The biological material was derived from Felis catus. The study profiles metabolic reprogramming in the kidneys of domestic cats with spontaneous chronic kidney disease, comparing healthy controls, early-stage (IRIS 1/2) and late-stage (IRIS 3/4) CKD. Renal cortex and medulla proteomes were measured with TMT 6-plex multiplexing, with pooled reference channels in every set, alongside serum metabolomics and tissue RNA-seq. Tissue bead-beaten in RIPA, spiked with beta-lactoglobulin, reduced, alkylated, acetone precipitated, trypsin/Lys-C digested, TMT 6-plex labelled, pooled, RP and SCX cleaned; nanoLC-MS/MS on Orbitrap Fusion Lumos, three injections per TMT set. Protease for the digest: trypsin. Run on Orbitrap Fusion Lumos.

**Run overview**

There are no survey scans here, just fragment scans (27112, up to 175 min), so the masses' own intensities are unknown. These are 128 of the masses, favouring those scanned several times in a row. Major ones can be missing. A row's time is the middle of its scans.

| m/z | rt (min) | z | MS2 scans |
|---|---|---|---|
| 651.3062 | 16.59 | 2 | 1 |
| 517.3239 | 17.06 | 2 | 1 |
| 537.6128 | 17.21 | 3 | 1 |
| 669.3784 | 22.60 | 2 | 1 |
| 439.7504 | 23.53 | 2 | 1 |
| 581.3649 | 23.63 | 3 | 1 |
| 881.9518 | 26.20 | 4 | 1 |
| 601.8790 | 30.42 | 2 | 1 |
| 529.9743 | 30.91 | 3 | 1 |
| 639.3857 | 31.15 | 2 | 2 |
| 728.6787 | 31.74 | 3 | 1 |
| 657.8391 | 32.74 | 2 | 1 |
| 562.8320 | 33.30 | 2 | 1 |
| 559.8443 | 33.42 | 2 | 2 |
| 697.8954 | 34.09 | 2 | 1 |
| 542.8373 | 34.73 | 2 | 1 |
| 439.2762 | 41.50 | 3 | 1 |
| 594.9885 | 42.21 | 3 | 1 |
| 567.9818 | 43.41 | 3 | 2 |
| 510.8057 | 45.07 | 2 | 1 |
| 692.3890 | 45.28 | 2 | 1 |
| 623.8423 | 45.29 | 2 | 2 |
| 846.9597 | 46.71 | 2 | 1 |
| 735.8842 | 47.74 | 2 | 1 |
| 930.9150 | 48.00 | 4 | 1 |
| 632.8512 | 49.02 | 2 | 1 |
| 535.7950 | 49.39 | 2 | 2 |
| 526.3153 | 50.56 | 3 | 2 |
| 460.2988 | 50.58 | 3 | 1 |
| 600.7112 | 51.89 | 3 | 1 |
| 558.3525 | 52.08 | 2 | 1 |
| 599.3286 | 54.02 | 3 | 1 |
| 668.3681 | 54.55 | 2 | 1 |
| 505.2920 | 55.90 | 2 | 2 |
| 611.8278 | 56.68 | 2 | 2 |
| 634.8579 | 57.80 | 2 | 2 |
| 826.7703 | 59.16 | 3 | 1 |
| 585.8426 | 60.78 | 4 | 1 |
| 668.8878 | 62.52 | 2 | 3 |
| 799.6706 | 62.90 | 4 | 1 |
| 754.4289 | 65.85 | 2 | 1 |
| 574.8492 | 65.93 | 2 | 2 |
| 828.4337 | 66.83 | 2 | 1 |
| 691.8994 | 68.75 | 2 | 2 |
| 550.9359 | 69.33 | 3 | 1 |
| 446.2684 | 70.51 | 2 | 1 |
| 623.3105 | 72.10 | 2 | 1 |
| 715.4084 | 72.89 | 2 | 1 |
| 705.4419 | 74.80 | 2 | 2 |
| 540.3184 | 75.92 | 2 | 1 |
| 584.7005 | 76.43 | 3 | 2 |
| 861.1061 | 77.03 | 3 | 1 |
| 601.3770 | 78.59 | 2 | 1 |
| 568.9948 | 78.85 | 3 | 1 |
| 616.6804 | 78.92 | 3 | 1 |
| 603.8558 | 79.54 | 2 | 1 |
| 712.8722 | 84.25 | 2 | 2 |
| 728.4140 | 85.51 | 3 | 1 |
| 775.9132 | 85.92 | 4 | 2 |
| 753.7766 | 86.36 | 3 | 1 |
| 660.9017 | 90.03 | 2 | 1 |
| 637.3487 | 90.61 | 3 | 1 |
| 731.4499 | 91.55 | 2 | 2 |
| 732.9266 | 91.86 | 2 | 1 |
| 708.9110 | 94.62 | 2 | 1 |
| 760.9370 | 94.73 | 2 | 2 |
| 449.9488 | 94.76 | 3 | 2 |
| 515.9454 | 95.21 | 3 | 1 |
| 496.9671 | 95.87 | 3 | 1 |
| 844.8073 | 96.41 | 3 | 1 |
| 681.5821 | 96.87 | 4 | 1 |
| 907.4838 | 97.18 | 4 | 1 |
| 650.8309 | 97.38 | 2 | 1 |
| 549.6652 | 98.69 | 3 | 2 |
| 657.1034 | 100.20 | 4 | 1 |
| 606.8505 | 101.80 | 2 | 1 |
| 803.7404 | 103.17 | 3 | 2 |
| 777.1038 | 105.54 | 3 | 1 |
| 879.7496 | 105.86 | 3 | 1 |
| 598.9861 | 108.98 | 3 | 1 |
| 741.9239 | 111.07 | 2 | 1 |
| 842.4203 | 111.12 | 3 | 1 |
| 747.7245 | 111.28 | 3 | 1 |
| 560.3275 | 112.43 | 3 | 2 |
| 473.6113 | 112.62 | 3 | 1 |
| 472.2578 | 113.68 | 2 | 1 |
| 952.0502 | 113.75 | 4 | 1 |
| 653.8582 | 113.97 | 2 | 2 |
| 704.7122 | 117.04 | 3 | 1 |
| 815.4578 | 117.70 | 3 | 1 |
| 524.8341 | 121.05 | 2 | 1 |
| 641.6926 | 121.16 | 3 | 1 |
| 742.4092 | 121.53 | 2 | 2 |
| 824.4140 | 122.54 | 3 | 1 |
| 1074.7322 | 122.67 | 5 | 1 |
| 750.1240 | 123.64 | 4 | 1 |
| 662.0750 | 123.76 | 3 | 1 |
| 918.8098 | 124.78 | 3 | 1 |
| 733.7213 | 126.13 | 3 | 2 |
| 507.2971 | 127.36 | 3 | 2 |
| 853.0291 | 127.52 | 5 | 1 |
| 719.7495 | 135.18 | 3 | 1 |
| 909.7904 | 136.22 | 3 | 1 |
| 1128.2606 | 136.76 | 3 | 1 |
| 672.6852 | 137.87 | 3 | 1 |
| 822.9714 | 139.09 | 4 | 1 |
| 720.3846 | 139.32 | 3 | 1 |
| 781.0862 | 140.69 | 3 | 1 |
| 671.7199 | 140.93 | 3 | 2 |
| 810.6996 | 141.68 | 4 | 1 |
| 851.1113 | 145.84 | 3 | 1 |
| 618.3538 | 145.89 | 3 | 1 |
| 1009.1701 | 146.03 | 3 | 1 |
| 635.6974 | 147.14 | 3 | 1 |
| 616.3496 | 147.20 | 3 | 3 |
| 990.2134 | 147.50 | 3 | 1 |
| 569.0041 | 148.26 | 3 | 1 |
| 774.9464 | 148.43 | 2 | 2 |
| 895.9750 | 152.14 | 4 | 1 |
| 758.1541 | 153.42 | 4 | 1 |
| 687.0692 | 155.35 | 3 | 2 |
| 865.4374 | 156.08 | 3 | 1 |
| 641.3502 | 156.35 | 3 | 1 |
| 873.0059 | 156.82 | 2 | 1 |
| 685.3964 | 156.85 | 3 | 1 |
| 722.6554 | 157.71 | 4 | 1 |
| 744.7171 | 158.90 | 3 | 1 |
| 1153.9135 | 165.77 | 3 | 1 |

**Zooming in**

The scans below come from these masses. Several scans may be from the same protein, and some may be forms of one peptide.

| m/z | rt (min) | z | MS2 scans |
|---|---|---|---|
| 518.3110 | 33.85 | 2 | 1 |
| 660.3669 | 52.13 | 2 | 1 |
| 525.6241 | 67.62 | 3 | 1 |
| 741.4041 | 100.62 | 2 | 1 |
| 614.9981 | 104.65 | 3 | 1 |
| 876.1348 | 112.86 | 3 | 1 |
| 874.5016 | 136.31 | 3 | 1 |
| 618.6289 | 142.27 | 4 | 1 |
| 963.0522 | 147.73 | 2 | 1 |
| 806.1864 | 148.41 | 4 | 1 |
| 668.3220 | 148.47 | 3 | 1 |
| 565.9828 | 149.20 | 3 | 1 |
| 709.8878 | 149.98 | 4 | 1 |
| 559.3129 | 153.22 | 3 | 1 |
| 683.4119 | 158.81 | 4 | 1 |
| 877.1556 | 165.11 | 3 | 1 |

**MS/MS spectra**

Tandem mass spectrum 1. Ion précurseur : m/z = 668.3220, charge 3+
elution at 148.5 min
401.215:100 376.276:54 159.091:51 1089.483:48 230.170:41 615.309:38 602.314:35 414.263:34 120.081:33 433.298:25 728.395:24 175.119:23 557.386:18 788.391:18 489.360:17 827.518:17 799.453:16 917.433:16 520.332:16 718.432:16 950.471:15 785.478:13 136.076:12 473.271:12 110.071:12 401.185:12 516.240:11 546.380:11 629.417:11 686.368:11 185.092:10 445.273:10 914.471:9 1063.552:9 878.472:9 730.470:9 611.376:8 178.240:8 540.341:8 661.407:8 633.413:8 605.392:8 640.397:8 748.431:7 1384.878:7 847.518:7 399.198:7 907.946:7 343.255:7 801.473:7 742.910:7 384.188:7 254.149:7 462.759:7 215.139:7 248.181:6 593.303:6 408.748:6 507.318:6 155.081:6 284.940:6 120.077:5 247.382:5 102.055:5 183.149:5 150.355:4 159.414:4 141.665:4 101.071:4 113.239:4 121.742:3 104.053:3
Fragment matches:
  175.119 y1
  401.215 y3
  516.240 y4
  615.309 y5
  728.395 y6
  914.471 y7
  473.271 b2
  602.314 b3
  788.391 b4
  917.433 b5
  1089.483 b7
  384.188 y3-NH3
  445.273 a2
  102.055 immonium E
  159.091 immonium W
  230.170 whole tag
Possible peptides:
- [TMT6plex]-GWEWEGDWIVDPER, probability 99%
From: C2 domain-containing protein (MYOF, A0ABI7XJ63)

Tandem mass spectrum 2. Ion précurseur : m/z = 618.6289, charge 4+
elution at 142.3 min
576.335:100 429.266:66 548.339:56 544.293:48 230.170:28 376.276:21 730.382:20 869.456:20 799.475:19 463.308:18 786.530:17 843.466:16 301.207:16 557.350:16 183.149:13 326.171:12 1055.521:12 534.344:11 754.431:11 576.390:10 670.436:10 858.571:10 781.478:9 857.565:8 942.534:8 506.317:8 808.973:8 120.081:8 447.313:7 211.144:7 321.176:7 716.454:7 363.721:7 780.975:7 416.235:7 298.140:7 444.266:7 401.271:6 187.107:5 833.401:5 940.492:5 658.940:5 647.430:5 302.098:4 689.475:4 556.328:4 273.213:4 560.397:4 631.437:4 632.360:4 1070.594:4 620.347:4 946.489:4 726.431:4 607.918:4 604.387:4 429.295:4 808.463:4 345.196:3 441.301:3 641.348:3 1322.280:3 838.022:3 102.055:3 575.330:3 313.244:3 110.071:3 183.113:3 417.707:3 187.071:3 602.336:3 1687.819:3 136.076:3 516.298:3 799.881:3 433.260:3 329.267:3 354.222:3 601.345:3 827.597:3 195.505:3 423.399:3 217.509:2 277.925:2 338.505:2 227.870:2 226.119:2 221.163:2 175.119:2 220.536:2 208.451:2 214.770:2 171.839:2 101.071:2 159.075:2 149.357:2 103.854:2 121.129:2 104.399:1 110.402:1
Fragment matches:
  376.276 y1
  463.308 y2
  534.344 y3
  647.430 y4
  857.565 y6
  607.918 y7++
  345.196 b1
  444.266 b2
  557.350 b3
  670.436 b4
  799.475 b5
  102.055 immonium E
  230.170 whole tag
Possible peptides:
- [TMT6plex]-DVIIEIEDTK[TMT6plex]PLLASK[TMT6plex], probability 99%
From: C2 domain-containing protein (MYOF, A0ABI7XJ63)

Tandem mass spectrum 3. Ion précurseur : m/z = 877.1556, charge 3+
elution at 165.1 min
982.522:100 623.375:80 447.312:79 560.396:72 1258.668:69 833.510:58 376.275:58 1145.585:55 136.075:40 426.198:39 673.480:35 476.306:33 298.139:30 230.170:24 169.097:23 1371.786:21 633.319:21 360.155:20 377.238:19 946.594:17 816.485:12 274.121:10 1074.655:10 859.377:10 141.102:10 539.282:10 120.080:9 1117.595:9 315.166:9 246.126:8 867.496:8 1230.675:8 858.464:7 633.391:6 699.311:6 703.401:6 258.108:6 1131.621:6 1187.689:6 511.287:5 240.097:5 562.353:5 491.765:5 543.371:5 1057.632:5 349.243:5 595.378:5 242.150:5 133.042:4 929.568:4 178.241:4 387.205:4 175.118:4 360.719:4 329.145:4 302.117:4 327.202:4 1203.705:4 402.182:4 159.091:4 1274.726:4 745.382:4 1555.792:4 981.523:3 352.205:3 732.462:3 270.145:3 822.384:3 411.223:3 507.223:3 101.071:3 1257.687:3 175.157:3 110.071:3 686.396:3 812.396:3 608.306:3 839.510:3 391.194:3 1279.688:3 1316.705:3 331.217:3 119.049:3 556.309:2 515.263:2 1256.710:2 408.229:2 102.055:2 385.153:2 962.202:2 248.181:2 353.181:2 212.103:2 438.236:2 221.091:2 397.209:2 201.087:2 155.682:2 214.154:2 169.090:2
Fragment matches:
  376.275 y1
  447.312 y2
  560.396 y3
  673.480 y4
  833.510 y5
  946.594 y6
  1074.655 y7
  1203.705 y8
  1274.726 y9
  1371.786 y10
  686.396 y10++
  377.238 b1
  476.306 b2
  623.375 b3
  867.496 b5
  982.522 b6
  1145.585 b7
  1258.668 b8
  1555.792 b11
  543.371 y3-NH3
  816.485 y5-NH3
  929.568 y6-NH3
  1057.632 y7-NH3
  1256.710 y9-H2O
  349.243 a1
  595.378 a3
  1117.595 a7
  1230.675 a8
  141.102 int PA-CO
  169.097 int PA
  201.087 int AE
  214.154 int QL-CO
  240.097 int EQ-H2O
  242.150 int QL
  246.126 int LC[Carbamidomethyl]-CO
  258.108 int EQ
  274.121 int LC[Carbamidomethyl]
  298.139 int PAE
  329.145 int AEQ
  360.155 int PFD
  387.205 int LC[Carbamidomethyl]I
  402.182 int QLC[Carbamidomethyl]
  411.223 int LPAE
  426.198 int PAEQ
  507.223 int FPFD
  515.263 int QLC[Carbamidomethyl]I
  539.282 int PAEQL
  699.311 int PAEQLC[Carbamidomethyl]
  101.071 immonium Q
  102.055 immonium E
  120.080 immonium F
  133.042 immonium C(cam)
  136.075 immonium Y
  230.170 whole tag
Possible peptides:
- [TMT6plex]-FVFPFDYLPAEQLC[Carbamidomethyl]IIAK[TMT6plex], probability 99%
From: C2 domain-containing protein (MYOF, A0ABI7XJ63)

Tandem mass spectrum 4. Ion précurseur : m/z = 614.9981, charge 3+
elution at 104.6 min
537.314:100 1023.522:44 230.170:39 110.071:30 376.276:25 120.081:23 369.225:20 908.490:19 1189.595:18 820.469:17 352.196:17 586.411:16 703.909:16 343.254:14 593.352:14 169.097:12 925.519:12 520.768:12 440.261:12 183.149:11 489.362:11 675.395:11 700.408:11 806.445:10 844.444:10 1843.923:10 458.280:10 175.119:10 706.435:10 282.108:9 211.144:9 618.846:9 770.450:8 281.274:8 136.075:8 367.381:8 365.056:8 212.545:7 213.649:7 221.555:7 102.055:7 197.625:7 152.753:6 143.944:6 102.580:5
Fragment matches:
  175.119 y1
  369.225 y3
  440.261 y4
  537.314 y5
  820.469 y8
  343.254 b1
  593.352 b3
  706.435 b4
  908.490 b6
  1023.522 b7
  352.196 y3-NH3
  1189.595 b9-H2O
  169.097 int PA
  136.075 immonium Y
  230.170 whole tag
Possible peptides:
- [TMT6plex]-IYSLSDDPSVPAPPR, probability 99%
From: C2 domain-containing protein (MYOF, A0ABI7XJ63)

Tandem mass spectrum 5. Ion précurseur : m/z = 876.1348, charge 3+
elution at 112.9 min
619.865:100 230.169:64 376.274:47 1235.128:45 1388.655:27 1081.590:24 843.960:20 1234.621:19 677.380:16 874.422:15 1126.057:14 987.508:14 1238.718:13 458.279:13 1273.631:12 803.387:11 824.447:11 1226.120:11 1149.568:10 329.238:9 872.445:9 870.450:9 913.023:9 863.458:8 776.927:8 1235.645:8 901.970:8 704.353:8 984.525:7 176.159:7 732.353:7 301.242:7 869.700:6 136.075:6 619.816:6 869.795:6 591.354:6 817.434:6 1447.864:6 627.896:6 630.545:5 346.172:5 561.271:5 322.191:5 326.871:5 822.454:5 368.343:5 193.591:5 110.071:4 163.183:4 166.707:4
Fragment matches:
  376.274 y1
  824.447 y4
  591.354 y5++
  1238.718 y6
  619.865 y6++
  677.380 y7++
  776.927 y10++
  1149.568 y17++
  329.238 b1
  458.279 b2
  732.353 b4
  803.387 b5
  874.422 b6
  987.508 b7
  1273.631 b11
  1388.655 b12
  901.970 b14++
  1126.057 b17++
  301.242 a1
  704.353 a4
  870.450 precursor-NH3+++
  230.169 whole tag
Possible peptides:
- [TMT6plex]-VENC[Carbamidomethyl]AALSGAAN[Deamidated]GK[TMT6plex]WFDK[TMT6plex], probability 99%
From: C-type lectin domain family 3 member B (CLEC3B, A0ABI8ARZ4)

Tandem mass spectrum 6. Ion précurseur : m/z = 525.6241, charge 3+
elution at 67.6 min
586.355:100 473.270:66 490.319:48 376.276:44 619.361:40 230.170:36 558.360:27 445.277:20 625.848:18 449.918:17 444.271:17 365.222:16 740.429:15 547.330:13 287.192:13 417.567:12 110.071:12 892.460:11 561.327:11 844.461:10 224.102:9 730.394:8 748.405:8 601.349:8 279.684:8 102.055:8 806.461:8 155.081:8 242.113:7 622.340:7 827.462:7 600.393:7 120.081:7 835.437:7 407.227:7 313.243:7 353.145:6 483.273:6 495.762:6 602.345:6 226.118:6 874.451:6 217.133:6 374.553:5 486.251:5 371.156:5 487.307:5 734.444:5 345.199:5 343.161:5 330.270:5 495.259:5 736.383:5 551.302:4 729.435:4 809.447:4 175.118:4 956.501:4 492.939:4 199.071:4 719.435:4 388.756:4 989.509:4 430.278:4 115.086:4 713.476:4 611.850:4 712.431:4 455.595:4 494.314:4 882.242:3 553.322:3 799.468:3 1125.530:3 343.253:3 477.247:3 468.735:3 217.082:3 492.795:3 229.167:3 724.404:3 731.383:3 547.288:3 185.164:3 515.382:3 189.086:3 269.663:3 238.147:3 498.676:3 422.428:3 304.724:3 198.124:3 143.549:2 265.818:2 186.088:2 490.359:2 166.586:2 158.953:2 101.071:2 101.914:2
Fragment matches:
  376.276 y1
  490.319 y2
  619.361 y3
  748.405 y4
  835.437 y5
  892.460 y6
  989.509 y7
  495.259 y7++
  287.192 b1
  473.270 b2
  586.355 b3
  740.429 b5
  827.462 b6
  956.501 b7
  601.349 y3-H2O
  730.394 y4-H2O
  731.383 y4-NH3
  874.451 y6-H2O
  486.251 y7-H2O++
  809.447 b6-H2O
  445.277 a2
  558.360 a3
  712.431 a5
  799.468 a6
  155.081 int PG
  189.086 int SE-CO
  199.071 int SE-H2O
  217.082 int SE
  224.102 int PGS-H2O
  242.113 int PGS
  371.156 int PGSE
  102.055 immonium E
  230.170 whole tag
Possible peptides:
- [TMT6plex]-GWIPGSEENK[TMT6plex], probability 99%
From: C2 domain-containing protein (MYOF, A0ABI7XJ63)

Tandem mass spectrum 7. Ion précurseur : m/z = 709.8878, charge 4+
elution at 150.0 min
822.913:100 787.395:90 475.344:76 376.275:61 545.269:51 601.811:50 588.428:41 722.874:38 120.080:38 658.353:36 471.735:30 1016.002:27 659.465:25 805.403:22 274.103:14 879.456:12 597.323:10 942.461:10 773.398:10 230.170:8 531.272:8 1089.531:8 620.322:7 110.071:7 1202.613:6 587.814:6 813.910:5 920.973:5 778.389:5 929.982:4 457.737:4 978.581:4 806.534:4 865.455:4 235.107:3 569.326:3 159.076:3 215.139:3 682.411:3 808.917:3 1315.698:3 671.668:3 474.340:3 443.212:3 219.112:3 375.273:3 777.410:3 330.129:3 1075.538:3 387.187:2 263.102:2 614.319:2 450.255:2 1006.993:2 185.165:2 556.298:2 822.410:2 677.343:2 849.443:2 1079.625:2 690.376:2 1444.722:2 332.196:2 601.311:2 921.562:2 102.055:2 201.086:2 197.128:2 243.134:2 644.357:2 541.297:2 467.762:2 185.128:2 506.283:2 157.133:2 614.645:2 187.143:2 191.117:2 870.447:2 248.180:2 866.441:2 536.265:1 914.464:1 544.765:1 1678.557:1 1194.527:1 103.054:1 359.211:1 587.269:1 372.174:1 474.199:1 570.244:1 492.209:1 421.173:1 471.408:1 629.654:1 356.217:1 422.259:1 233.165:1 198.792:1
Fragment matches:
  376.275 y1
  475.344 y2
  588.428 y3
  659.465 y4
  806.534 y5
  921.562 y6
  978.581 y7
  1079.625 y8
  359.211 b1
  506.283 b2
  620.322 b3
  677.343 b4
  805.403 b5
  942.461 b6
  471.735 b6++
  1089.531 b7
  545.269 b7++
  1202.613 b8
  601.811 b8++
  1315.698 b9
  658.353 b9++
  722.874 b10++
  787.395 b11++
  822.913 b12++
  879.456 b13++
  929.982 b14++
  1016.002 b16++
  536.265 b7-H2O++
  778.389 b11-H2O++
  813.910 b12-H2O++
  870.447 b13-H2O++
  920.973 b14-H2O++
  1006.993 b16-H2O++
  777.410 a5
  914.464 a6
  157.133 int AI-CO
  159.076 int TG
  185.128 int AI
  187.143 int IT-CO
  191.117 int FA-CO
  197.128 int IT-H2O
  201.086 int EA
  215.139 int IT
  219.112 int FA
  235.107 int DF-CO
  243.134 int LE
  263.102 int DF
  274.103 int TGD
  330.129 int EEA
  332.196 int FAL
  356.217 int ILE
  372.174 int LEE
  387.187 int ITGD
  421.173 int TGDF
  443.212 int LEEA
  102.055 immonium E
  110.071 immonium H
  120.080 immonium F
  230.170 whole tag
Possible peptides:
- [TMT6plex]-EFNGQHFILEEAITGDFALVK[TMT6plex], probability 99%
From: Succinyl-CoA:3-ketoacid-coenzyme A transferase (OXCT1, A0ABI7Z214)

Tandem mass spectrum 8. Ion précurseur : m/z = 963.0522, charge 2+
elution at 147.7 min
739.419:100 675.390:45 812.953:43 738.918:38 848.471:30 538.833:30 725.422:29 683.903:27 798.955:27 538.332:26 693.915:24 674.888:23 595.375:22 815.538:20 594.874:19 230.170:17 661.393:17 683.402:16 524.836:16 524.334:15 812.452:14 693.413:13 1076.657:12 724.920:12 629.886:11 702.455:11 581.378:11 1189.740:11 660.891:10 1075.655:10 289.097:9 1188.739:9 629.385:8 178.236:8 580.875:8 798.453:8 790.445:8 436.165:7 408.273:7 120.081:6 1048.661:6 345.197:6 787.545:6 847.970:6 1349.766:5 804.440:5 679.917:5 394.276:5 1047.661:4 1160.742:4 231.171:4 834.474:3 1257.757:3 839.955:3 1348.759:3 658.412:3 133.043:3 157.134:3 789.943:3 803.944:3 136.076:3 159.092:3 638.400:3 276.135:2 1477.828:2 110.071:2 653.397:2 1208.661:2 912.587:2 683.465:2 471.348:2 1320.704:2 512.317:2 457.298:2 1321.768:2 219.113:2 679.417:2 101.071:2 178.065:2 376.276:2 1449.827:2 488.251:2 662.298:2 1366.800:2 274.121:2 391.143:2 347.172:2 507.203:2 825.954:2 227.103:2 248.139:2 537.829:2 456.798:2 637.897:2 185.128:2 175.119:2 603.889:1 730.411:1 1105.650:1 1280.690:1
Fragment matches:
  231.171 y2
  345.197 b1
  702.455 b2
  815.538 b3
  912.587 b4
  1075.655 b5
  1188.739 b6
  594.874 b6++
  1348.759 b7
  674.888 b7++
  738.918 b8++
  812.452 b9++
  847.970 b10++
  730.411 b8-NH3++
  803.944 b9-NH3++
  787.545 a3
  1047.661 a5
  1160.742 a6
  101.071 immonium Q
  120.081 immonium F
  133.043 immonium C(cam)
  136.076 immonium Y
  230.170 whole tag
  595.375 b6++ iso1
  804.440 b9-NH3++ iso1
  1076.657 b5 iso1
  1189.740 b6 iso1
Possible peptides:
- [TMT6plex]-DK[TMT6plex]LPYIC[Carbamidomethyl]QFAIV, probability 99%
From: C-type lectin domain family 3 member B (CLEC3B, A0ABI8ARZ4)

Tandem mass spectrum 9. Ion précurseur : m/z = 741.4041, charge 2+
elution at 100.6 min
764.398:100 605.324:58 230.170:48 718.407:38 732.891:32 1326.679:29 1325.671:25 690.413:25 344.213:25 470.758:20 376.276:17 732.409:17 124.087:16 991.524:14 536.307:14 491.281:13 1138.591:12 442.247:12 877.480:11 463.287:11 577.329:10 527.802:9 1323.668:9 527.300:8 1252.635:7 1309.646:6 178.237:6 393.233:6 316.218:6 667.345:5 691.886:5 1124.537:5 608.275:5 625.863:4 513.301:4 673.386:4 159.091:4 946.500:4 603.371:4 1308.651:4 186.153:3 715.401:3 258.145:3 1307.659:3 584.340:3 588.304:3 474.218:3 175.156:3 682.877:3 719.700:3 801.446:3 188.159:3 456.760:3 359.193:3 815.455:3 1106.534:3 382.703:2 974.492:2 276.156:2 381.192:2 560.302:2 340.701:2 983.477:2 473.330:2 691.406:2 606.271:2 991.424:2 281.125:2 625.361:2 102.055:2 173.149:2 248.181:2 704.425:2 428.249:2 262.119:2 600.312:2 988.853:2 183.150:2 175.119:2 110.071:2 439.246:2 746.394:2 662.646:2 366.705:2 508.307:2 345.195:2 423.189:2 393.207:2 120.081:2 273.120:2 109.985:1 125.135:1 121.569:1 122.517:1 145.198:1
Fragment matches:
  376.276 y1
  536.307 y2
  667.345 y3
  764.398 y4
  382.703 y4++
  877.480 y5
  439.246 y5++
  991.524 y6
  1138.591 y7
  344.213 b1
  491.281 b2
  605.324 b3
  718.407 b4
  815.455 b5
  946.500 b6
  1106.534 b7
  974.492 y6-NH3
  588.304 b3-NH3
  316.218 a1
  463.287 a2
  577.329 a3
  690.413 a4
  732.891 precursor-NH3++
  262.119 int FN
  120.081 immonium F
  230.170 whole tag
Possible peptides:
- [TMT6plex]-NFNLPMC[Carbamidomethyl]K[TMT6plex], probability 99%
From: Succinyl-CoA:3-ketoacid-coenzyme A transferase (OXCT1, A0ABI7Z214)

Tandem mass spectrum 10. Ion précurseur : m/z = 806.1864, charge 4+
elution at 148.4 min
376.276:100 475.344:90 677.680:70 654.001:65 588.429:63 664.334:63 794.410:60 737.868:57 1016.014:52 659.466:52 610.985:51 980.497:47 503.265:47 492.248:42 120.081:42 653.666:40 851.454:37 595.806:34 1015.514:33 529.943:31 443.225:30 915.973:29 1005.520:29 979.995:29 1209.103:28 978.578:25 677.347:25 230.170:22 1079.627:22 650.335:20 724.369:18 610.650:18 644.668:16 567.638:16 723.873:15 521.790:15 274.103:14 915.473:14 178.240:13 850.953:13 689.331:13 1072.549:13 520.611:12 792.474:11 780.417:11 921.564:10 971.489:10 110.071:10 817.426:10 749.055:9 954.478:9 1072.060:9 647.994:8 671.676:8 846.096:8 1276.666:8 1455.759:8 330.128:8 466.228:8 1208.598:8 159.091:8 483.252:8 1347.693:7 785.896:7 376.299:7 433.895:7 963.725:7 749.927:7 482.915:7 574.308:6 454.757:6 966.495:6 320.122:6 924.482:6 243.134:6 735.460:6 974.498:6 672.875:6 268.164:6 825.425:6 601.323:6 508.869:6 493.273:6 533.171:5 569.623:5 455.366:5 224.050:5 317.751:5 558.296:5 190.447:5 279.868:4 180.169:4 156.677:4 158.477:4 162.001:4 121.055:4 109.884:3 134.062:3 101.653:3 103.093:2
Compared with scan 7, the neutral mass is about 385.19 Da heavier. Recurring here: scan 7's y1, y2, y3, y4, y6, y7 and y8. Shifted by that mass, divided by the ion's charge: scan 7's b3 to 1005.520 (b6 here), b6++ to 664.334 (b9++ here), b7++ to 737.868 (b10++ here), b8++ to 794.410 (b11++ here), b9++ to 850.953 (b12++ here).
Fragment matches:
  376.276 y1
  475.344 y2
  588.429 y3
  659.466 y4
  921.564 y6
  978.578 y7
  1079.627 y8
  1005.520 b6
  503.265 b6++
  595.806 b8++
  664.334 b9++
  443.225 b9+++
  737.868 b10++
  492.248 b10+++
  794.410 b11++
  529.943 b11+++
  850.953 b12++
  567.638 b12+++
  915.473 b13++
  610.650 b13+++
  979.995 b14++
  653.666 b14+++
  1015.514 b15++
  677.347 b15+++
  1072.060 b16++
  1208.598 b19++
  785.896 b11-NH3++
  971.489 b14-NH3++
  243.134 int LE
  274.103 int TGD
  320.122 int FN[Deamidated]G
  330.128 int EEA
  110.071 immonium H
  120.081 immonium F
  230.170 whole tag
  654.001 b14+++ iso1
  915.973 b13++ iso1
  980.497 b14++ iso1
  1016.014 b15++ iso1
Possible peptides:
- [TMT6plex]-EVREFN[Deamidated]GQHFILEEAITGDFALVK[TMT6plex], probability 95%
From: Succinyl-CoA:3-ketoacid-coenzyme A transferase (OXCT1, A0ABI7Z214)

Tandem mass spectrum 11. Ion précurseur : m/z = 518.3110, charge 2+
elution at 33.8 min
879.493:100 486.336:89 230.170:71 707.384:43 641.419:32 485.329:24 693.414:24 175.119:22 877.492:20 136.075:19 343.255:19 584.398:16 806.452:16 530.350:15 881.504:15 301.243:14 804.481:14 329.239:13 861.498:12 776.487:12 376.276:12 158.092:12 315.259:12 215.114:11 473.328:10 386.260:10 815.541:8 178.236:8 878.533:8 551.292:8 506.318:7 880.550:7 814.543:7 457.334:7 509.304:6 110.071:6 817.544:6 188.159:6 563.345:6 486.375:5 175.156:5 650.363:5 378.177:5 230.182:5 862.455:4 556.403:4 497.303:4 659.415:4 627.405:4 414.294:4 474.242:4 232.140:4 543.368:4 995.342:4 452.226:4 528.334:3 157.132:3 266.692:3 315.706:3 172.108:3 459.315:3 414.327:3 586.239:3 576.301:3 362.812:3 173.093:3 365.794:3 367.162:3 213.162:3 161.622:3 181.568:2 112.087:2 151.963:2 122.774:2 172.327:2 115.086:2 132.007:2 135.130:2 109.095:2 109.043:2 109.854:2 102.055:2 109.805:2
Fragment matches:
  175.119 y1
  232.140 y2
  452.226 y4
  551.292 y5
  650.363 y6
  707.384 y7
  329.239 b1
  386.260 b2
  485.329 b3
  584.398 b4
  641.419 b5
  804.481 b6
  861.498 b7
  158.092 y1-NH3
  215.114 y2-NH3
  378.177 y3-NH3
  301.243 a1
  457.334 a3
  556.403 a4
  776.487 a6
  509.304 precursor-H2O++
  112.087 immonium R-NH3
  136.075 immonium Y
  230.170 whole tag
Possible peptides:
- [TMT6plex]-VGVVGYGR, probability 99%
From: Aspartate dehydrogenase domain-containing protein (A0ABI8AKY7)

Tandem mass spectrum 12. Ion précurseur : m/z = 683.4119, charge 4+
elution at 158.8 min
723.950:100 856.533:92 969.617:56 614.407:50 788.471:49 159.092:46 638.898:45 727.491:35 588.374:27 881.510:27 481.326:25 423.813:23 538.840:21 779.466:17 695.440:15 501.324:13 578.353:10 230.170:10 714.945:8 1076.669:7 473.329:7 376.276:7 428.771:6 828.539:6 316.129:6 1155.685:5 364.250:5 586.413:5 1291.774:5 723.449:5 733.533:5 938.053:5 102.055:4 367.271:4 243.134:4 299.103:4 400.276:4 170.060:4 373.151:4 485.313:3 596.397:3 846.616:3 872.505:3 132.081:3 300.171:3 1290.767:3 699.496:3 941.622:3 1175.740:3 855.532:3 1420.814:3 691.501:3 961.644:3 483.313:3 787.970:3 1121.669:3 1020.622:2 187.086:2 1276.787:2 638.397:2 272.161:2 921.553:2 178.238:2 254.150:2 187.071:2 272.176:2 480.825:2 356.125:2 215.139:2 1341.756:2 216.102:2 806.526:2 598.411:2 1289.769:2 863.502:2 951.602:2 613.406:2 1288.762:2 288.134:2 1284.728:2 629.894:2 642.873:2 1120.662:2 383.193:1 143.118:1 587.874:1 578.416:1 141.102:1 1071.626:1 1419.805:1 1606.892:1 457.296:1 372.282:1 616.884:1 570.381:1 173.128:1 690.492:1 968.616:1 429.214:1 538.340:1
Fragment matches:
  376.276 y1
  733.533 y2
  367.271 y2++
  846.616 y3
  423.813 y3++
  961.644 y4
  481.326 y4++
  1076.669 y5
  538.840 y5++
  1175.740 y6
  588.374 y6++
  1276.787 y7
  638.898 y7++
  695.440 y8++
  723.950 y9++
  788.471 y10++
  881.510 y11++
  938.053 y12++
  400.276 b2
  501.324 b3
  614.407 b4
  727.491 b5
  856.533 b6
  969.617 b7
  1284.728 b9
  1341.756 b10
  629.894 y7-H2O++
  714.945 y9-H2O++
  779.466 y10-H2O++
  872.505 y11-H2O++
  483.313 b3-H2O
  596.397 b4-H2O
  951.602 b7-H2O
  372.282 a2
  473.329 a3
  586.413 a4
  699.496 a5
  828.539 a6
  941.622 a7
  187.071 int EG
  215.139 int LT
  243.134 int IE
  254.150 int GLT-H2O
  272.161 int GLT
  272.176 int LW-CO
  288.134 int WE-CO
  300.171 int LW
  316.129 int WE
  373.151 int WEG
  429.214 int ELW
  102.055 immonium E
  159.092 immonium W
  230.170 whole tag
Possible peptides:
- [TMT6plex]-GLTLIELWEGLTVDDIK[TMT6plex]K[TMT6plex], probability 99%
From: Succinyl-CoA:3-ketoacid-coenzyme A transferase (OXCT1, A0ABI7Z214)

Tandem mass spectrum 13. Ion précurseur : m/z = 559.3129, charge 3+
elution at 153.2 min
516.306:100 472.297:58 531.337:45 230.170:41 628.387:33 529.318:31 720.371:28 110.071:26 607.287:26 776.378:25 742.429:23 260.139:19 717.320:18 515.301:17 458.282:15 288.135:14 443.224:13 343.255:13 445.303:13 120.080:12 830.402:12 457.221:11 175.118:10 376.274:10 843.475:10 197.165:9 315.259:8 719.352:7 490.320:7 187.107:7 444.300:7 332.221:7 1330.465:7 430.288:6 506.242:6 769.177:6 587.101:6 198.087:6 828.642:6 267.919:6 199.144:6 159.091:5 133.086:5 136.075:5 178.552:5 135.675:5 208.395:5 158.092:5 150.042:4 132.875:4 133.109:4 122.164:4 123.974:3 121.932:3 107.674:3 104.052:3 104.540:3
Fragment matches:
  175.118 y1
  506.242 y4
  607.287 y5
  720.371 y6
  343.255 b1
  458.282 b2
  529.318 b3
  628.387 b4
  742.429 b5
  843.475 b6
  158.092 y1-NH3
  315.259 a1
  430.288 a2
  104.052 immonium M
  230.170 whole tag
Possible peptides:
- [TMT6plex]-LDAVNTLLTMAER, probability 99%
From: C2 domain-containing protein (MYOF, A0ABI7XJ63)

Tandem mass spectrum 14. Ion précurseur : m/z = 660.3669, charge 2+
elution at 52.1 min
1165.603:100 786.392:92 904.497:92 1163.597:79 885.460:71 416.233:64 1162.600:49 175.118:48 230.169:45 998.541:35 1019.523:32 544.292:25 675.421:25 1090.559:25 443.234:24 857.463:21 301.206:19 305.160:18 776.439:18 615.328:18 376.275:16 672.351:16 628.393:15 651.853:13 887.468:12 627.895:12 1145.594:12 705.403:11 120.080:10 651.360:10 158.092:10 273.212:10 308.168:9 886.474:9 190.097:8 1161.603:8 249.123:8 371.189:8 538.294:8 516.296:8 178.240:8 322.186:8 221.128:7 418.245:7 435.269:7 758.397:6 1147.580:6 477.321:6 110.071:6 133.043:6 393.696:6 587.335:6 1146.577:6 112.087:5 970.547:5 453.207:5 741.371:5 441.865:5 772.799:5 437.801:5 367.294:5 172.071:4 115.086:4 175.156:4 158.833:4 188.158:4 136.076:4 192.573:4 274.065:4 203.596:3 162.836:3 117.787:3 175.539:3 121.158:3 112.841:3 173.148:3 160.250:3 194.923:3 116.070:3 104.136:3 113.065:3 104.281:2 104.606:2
Fragment matches:
  175.118 y1
  322.186 y2
  435.269 y3
  705.403 y6
  776.439 y7
  904.497 y8
  1019.523 y9
  301.206 b1
  416.233 b2
  544.292 b3
  615.328 b4
  672.351 b5
  786.392 b6
  885.460 b7
  998.541 b8
  158.092 y1-NH3
  305.160 y2-NH3
  418.245 y3-NH3
  887.468 y8-NH3
  273.212 a1
  516.296 a3
  587.335 a4
  758.397 a6
  857.463 a7
  970.547 a8
  651.360 precursor-H2O++
  651.853 precursor-NH3++
  172.071 int GN
  112.087 immonium R-NH3
  120.080 immonium F
  230.169 whole tag
Possible peptides:
- [TMT6plex]-ADQAGNVIFR, probability 99%
From: Succinyl-CoA:3-ketoacid-coenzyme A transferase (OXCT1, A0ABI7Z214)

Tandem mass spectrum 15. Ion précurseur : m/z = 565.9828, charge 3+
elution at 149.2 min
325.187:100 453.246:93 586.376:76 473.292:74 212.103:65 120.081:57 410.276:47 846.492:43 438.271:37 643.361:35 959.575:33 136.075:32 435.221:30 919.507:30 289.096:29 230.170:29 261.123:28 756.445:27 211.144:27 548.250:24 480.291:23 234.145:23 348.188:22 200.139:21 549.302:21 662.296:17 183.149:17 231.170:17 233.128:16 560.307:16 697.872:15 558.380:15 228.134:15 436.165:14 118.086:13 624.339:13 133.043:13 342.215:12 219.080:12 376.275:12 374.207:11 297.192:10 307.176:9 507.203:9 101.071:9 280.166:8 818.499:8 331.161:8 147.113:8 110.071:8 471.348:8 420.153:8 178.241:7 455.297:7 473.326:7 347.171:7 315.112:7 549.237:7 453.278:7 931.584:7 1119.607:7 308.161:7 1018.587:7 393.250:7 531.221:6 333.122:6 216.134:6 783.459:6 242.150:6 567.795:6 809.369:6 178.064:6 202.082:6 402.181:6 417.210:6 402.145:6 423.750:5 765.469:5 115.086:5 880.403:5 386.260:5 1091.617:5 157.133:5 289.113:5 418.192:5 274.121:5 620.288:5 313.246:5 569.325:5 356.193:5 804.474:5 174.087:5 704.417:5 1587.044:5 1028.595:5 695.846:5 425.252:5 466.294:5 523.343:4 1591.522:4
Compared with scan 8, this peptide measures about 229.16 Da lighter. Recurring here: scan 8's y2. Moved by the same mass, divided by the ion's charge: that scan's b2 to 473.292, b3 to 586.376, b5 to 846.492, b6 to 959.575, b6++ to 480.291.
Fragment matches:
  118.086 y1
  231.170 y2
  473.292 b2
  586.376 b3
  342.215 b4++
  846.492 b5
  423.750 b5++
  959.575 b6
  480.291 b6++
  1119.607 b7
  560.307 b7++
  624.339 b8++
  697.872 b9++
  558.380 a3
  818.499 a5
  931.584 a6
  1091.617 a7
  347.171 int QFA
  374.207 int LPY
  402.181 int IC[Carbamidomethyl]Q
  436.165 int C[Carbamidomethyl]QF
  507.203 int C[Carbamidomethyl]QFA
  662.296 int PYIC[Carbamidomethyl]Q
  809.369 int PYIC[Carbamidomethyl]QF
  101.071 immonium Q
  120.081 immonium F
  133.043 immonium C(cam)
  136.075 immonium Y
  230.170 whole tag
Possible peptides:
- DK[TMT6plex]LPYIC[Carbamidomethyl]QFAIV, probability 99%
From: C-type lectin domain family 3 member B (CLEC3B, A0ABI8ARZ4)

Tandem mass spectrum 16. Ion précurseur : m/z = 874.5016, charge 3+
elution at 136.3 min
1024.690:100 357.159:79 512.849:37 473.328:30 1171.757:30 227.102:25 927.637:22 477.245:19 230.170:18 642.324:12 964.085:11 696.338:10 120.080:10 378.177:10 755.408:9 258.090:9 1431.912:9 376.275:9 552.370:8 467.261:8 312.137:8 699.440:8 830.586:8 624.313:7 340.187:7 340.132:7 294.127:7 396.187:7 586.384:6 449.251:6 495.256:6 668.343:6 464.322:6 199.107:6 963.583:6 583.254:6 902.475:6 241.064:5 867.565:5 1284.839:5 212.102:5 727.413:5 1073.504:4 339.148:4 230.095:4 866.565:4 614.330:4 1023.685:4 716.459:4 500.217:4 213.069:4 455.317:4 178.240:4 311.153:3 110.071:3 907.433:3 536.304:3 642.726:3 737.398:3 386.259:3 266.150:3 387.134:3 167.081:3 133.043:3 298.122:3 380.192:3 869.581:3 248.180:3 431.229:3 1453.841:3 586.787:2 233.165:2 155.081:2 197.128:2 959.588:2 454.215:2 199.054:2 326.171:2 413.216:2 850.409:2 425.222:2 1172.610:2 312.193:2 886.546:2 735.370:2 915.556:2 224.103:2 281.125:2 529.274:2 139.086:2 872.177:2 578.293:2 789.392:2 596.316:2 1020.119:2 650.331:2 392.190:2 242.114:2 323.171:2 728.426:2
Fragment matches:
  376.275 y1
  473.328 y2
  830.586 y3
  927.637 y4
  464.322 y4++
  1024.690 y5
  512.849 y5++
  1171.757 y6
  586.384 y6++
  1284.839 y7
  1431.912 y8
  716.459 y8++
  886.546 y12++
  963.583 y14++
  1020.119 y15++
  258.090 b2
  357.159 b3
  454.215 b4
  583.254 b5
  696.338 b6
  850.409 b8
  907.433 b9
  455.317 y2-H2O
  339.148 b3-H2O
  1073.504 b11-H2O
  133.043 a1
  230.095 a2
  668.343 a6
  155.081 int PG
  197.128 int PV
  199.107 int PE-CO
  212.102 int PGG
  224.103 int GPS-H2O
  227.102 int PE
  242.114 int GPS
  326.171 int VPE
  340.187 int PEI
  396.187 int PGGPS
  431.229 int PSVF
  495.256 int PGGPSV
  536.304 int PVPEI
  552.370 int PPK[TMT6plex]
  699.440 int FPPK[TMT6plex]
  120.080 immonium F
  230.170 whole tag
  964.085 y14++ iso1
Possible peptides:
- C[Carbamidomethyl]PVPEIPGGPSVFIFPPK[TMT6plex]PK[TMT6plex], probability 99%
From: Ig-like domain-containing protein (A0ABI7Y2L6)

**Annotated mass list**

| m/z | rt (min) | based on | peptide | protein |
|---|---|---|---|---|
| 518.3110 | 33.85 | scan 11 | [TMT6plex]-VGVVGYGR | Aspartate dehydrogenase domain-containing protein (A0ABI8AKY7) |
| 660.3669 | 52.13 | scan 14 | [TMT6plex]-ADQAGNVIFR | OXCT1 |
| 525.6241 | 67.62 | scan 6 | [TMT6plex]-GWIPGSEENK[TMT6plex] | MYOF |
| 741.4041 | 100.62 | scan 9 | [TMT6plex]-NFNLPMC[Carbamidomethyl]K[TMT6plex] | OXCT1 |
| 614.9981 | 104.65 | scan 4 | [TMT6plex]-IYSLSDDPSVPAPPR | MYOF |
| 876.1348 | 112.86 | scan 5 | [TMT6plex]-VENC[Carbamidomethyl]AALSGAAN[Deamidated]GK[TMT6plex]WFDK[TMT6plex] | CLEC3B |
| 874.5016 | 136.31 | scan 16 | C[Carbamidomethyl]PVPEIPGGPSVFIFPPK[TMT6plex]PK[TMT6plex] | Ig-like domain-containing protein (A0ABI7Y2L6) |
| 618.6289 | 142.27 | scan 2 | [TMT6plex]-DVIIEIEDTK[TMT6plex]PLLASK[TMT6plex] | MYOF |
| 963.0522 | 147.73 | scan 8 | [TMT6plex]-DK[TMT6plex]LPYIC[Carbamidomethyl]QFAIV | CLEC3B |
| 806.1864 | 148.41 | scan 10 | [TMT6plex]-EVREFN[Deamidated]GQHFILEEAITGDFALVK[TMT6plex] | OXCT1 |
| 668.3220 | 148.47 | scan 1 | [TMT6plex]-GWEWEGDWIVDPER | MYOF |
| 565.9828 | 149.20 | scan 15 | DK[TMT6plex]LPYIC[Carbamidomethyl]QFAIV | CLEC3B |
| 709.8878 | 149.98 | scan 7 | [TMT6plex]-EFNGQHFILEEAITGDFALVK[TMT6plex] | OXCT1 |
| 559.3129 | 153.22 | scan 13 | [TMT6plex]-LDAVNTLLTMAER | MYOF |
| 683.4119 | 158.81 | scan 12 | [TMT6plex]-GLTLIELWEGLTVDDIK[TMT6plex]K[TMT6plex] | OXCT1 |
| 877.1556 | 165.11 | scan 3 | [TMT6plex]-FVFPFDYLPAEQLC[Carbamidomethyl]IIAK[TMT6plex] | MYOF |

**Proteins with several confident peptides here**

- Scans 1, 2, 3, 4, 6 and 13: 6 peptides of C2 domain-containing protein (MYOF, A0ABI7XJ63). These scans cover residues 654-666, 904-917, 1427-1442, 1545-1559, 1838-1847 and 1867-1884 of its 2080 residues.
- Scans 5, 8 and 15: 2 peptides of C-type lectin domain family 3 member B (CLEC3B, A0ABI8ARZ4). These scans cover residues 207-224 and 228-239 of its 239 residues.
- Scans 7, 9, 10, 12 and 14: 5 peptides of Succinyl-CoA:3-ketoacid-coenzyme A transferase (OXCT1, A0ABI7Z214). These scans cover residues 188-211, 215-224, 229-236 and 483-500 of its 520 residues.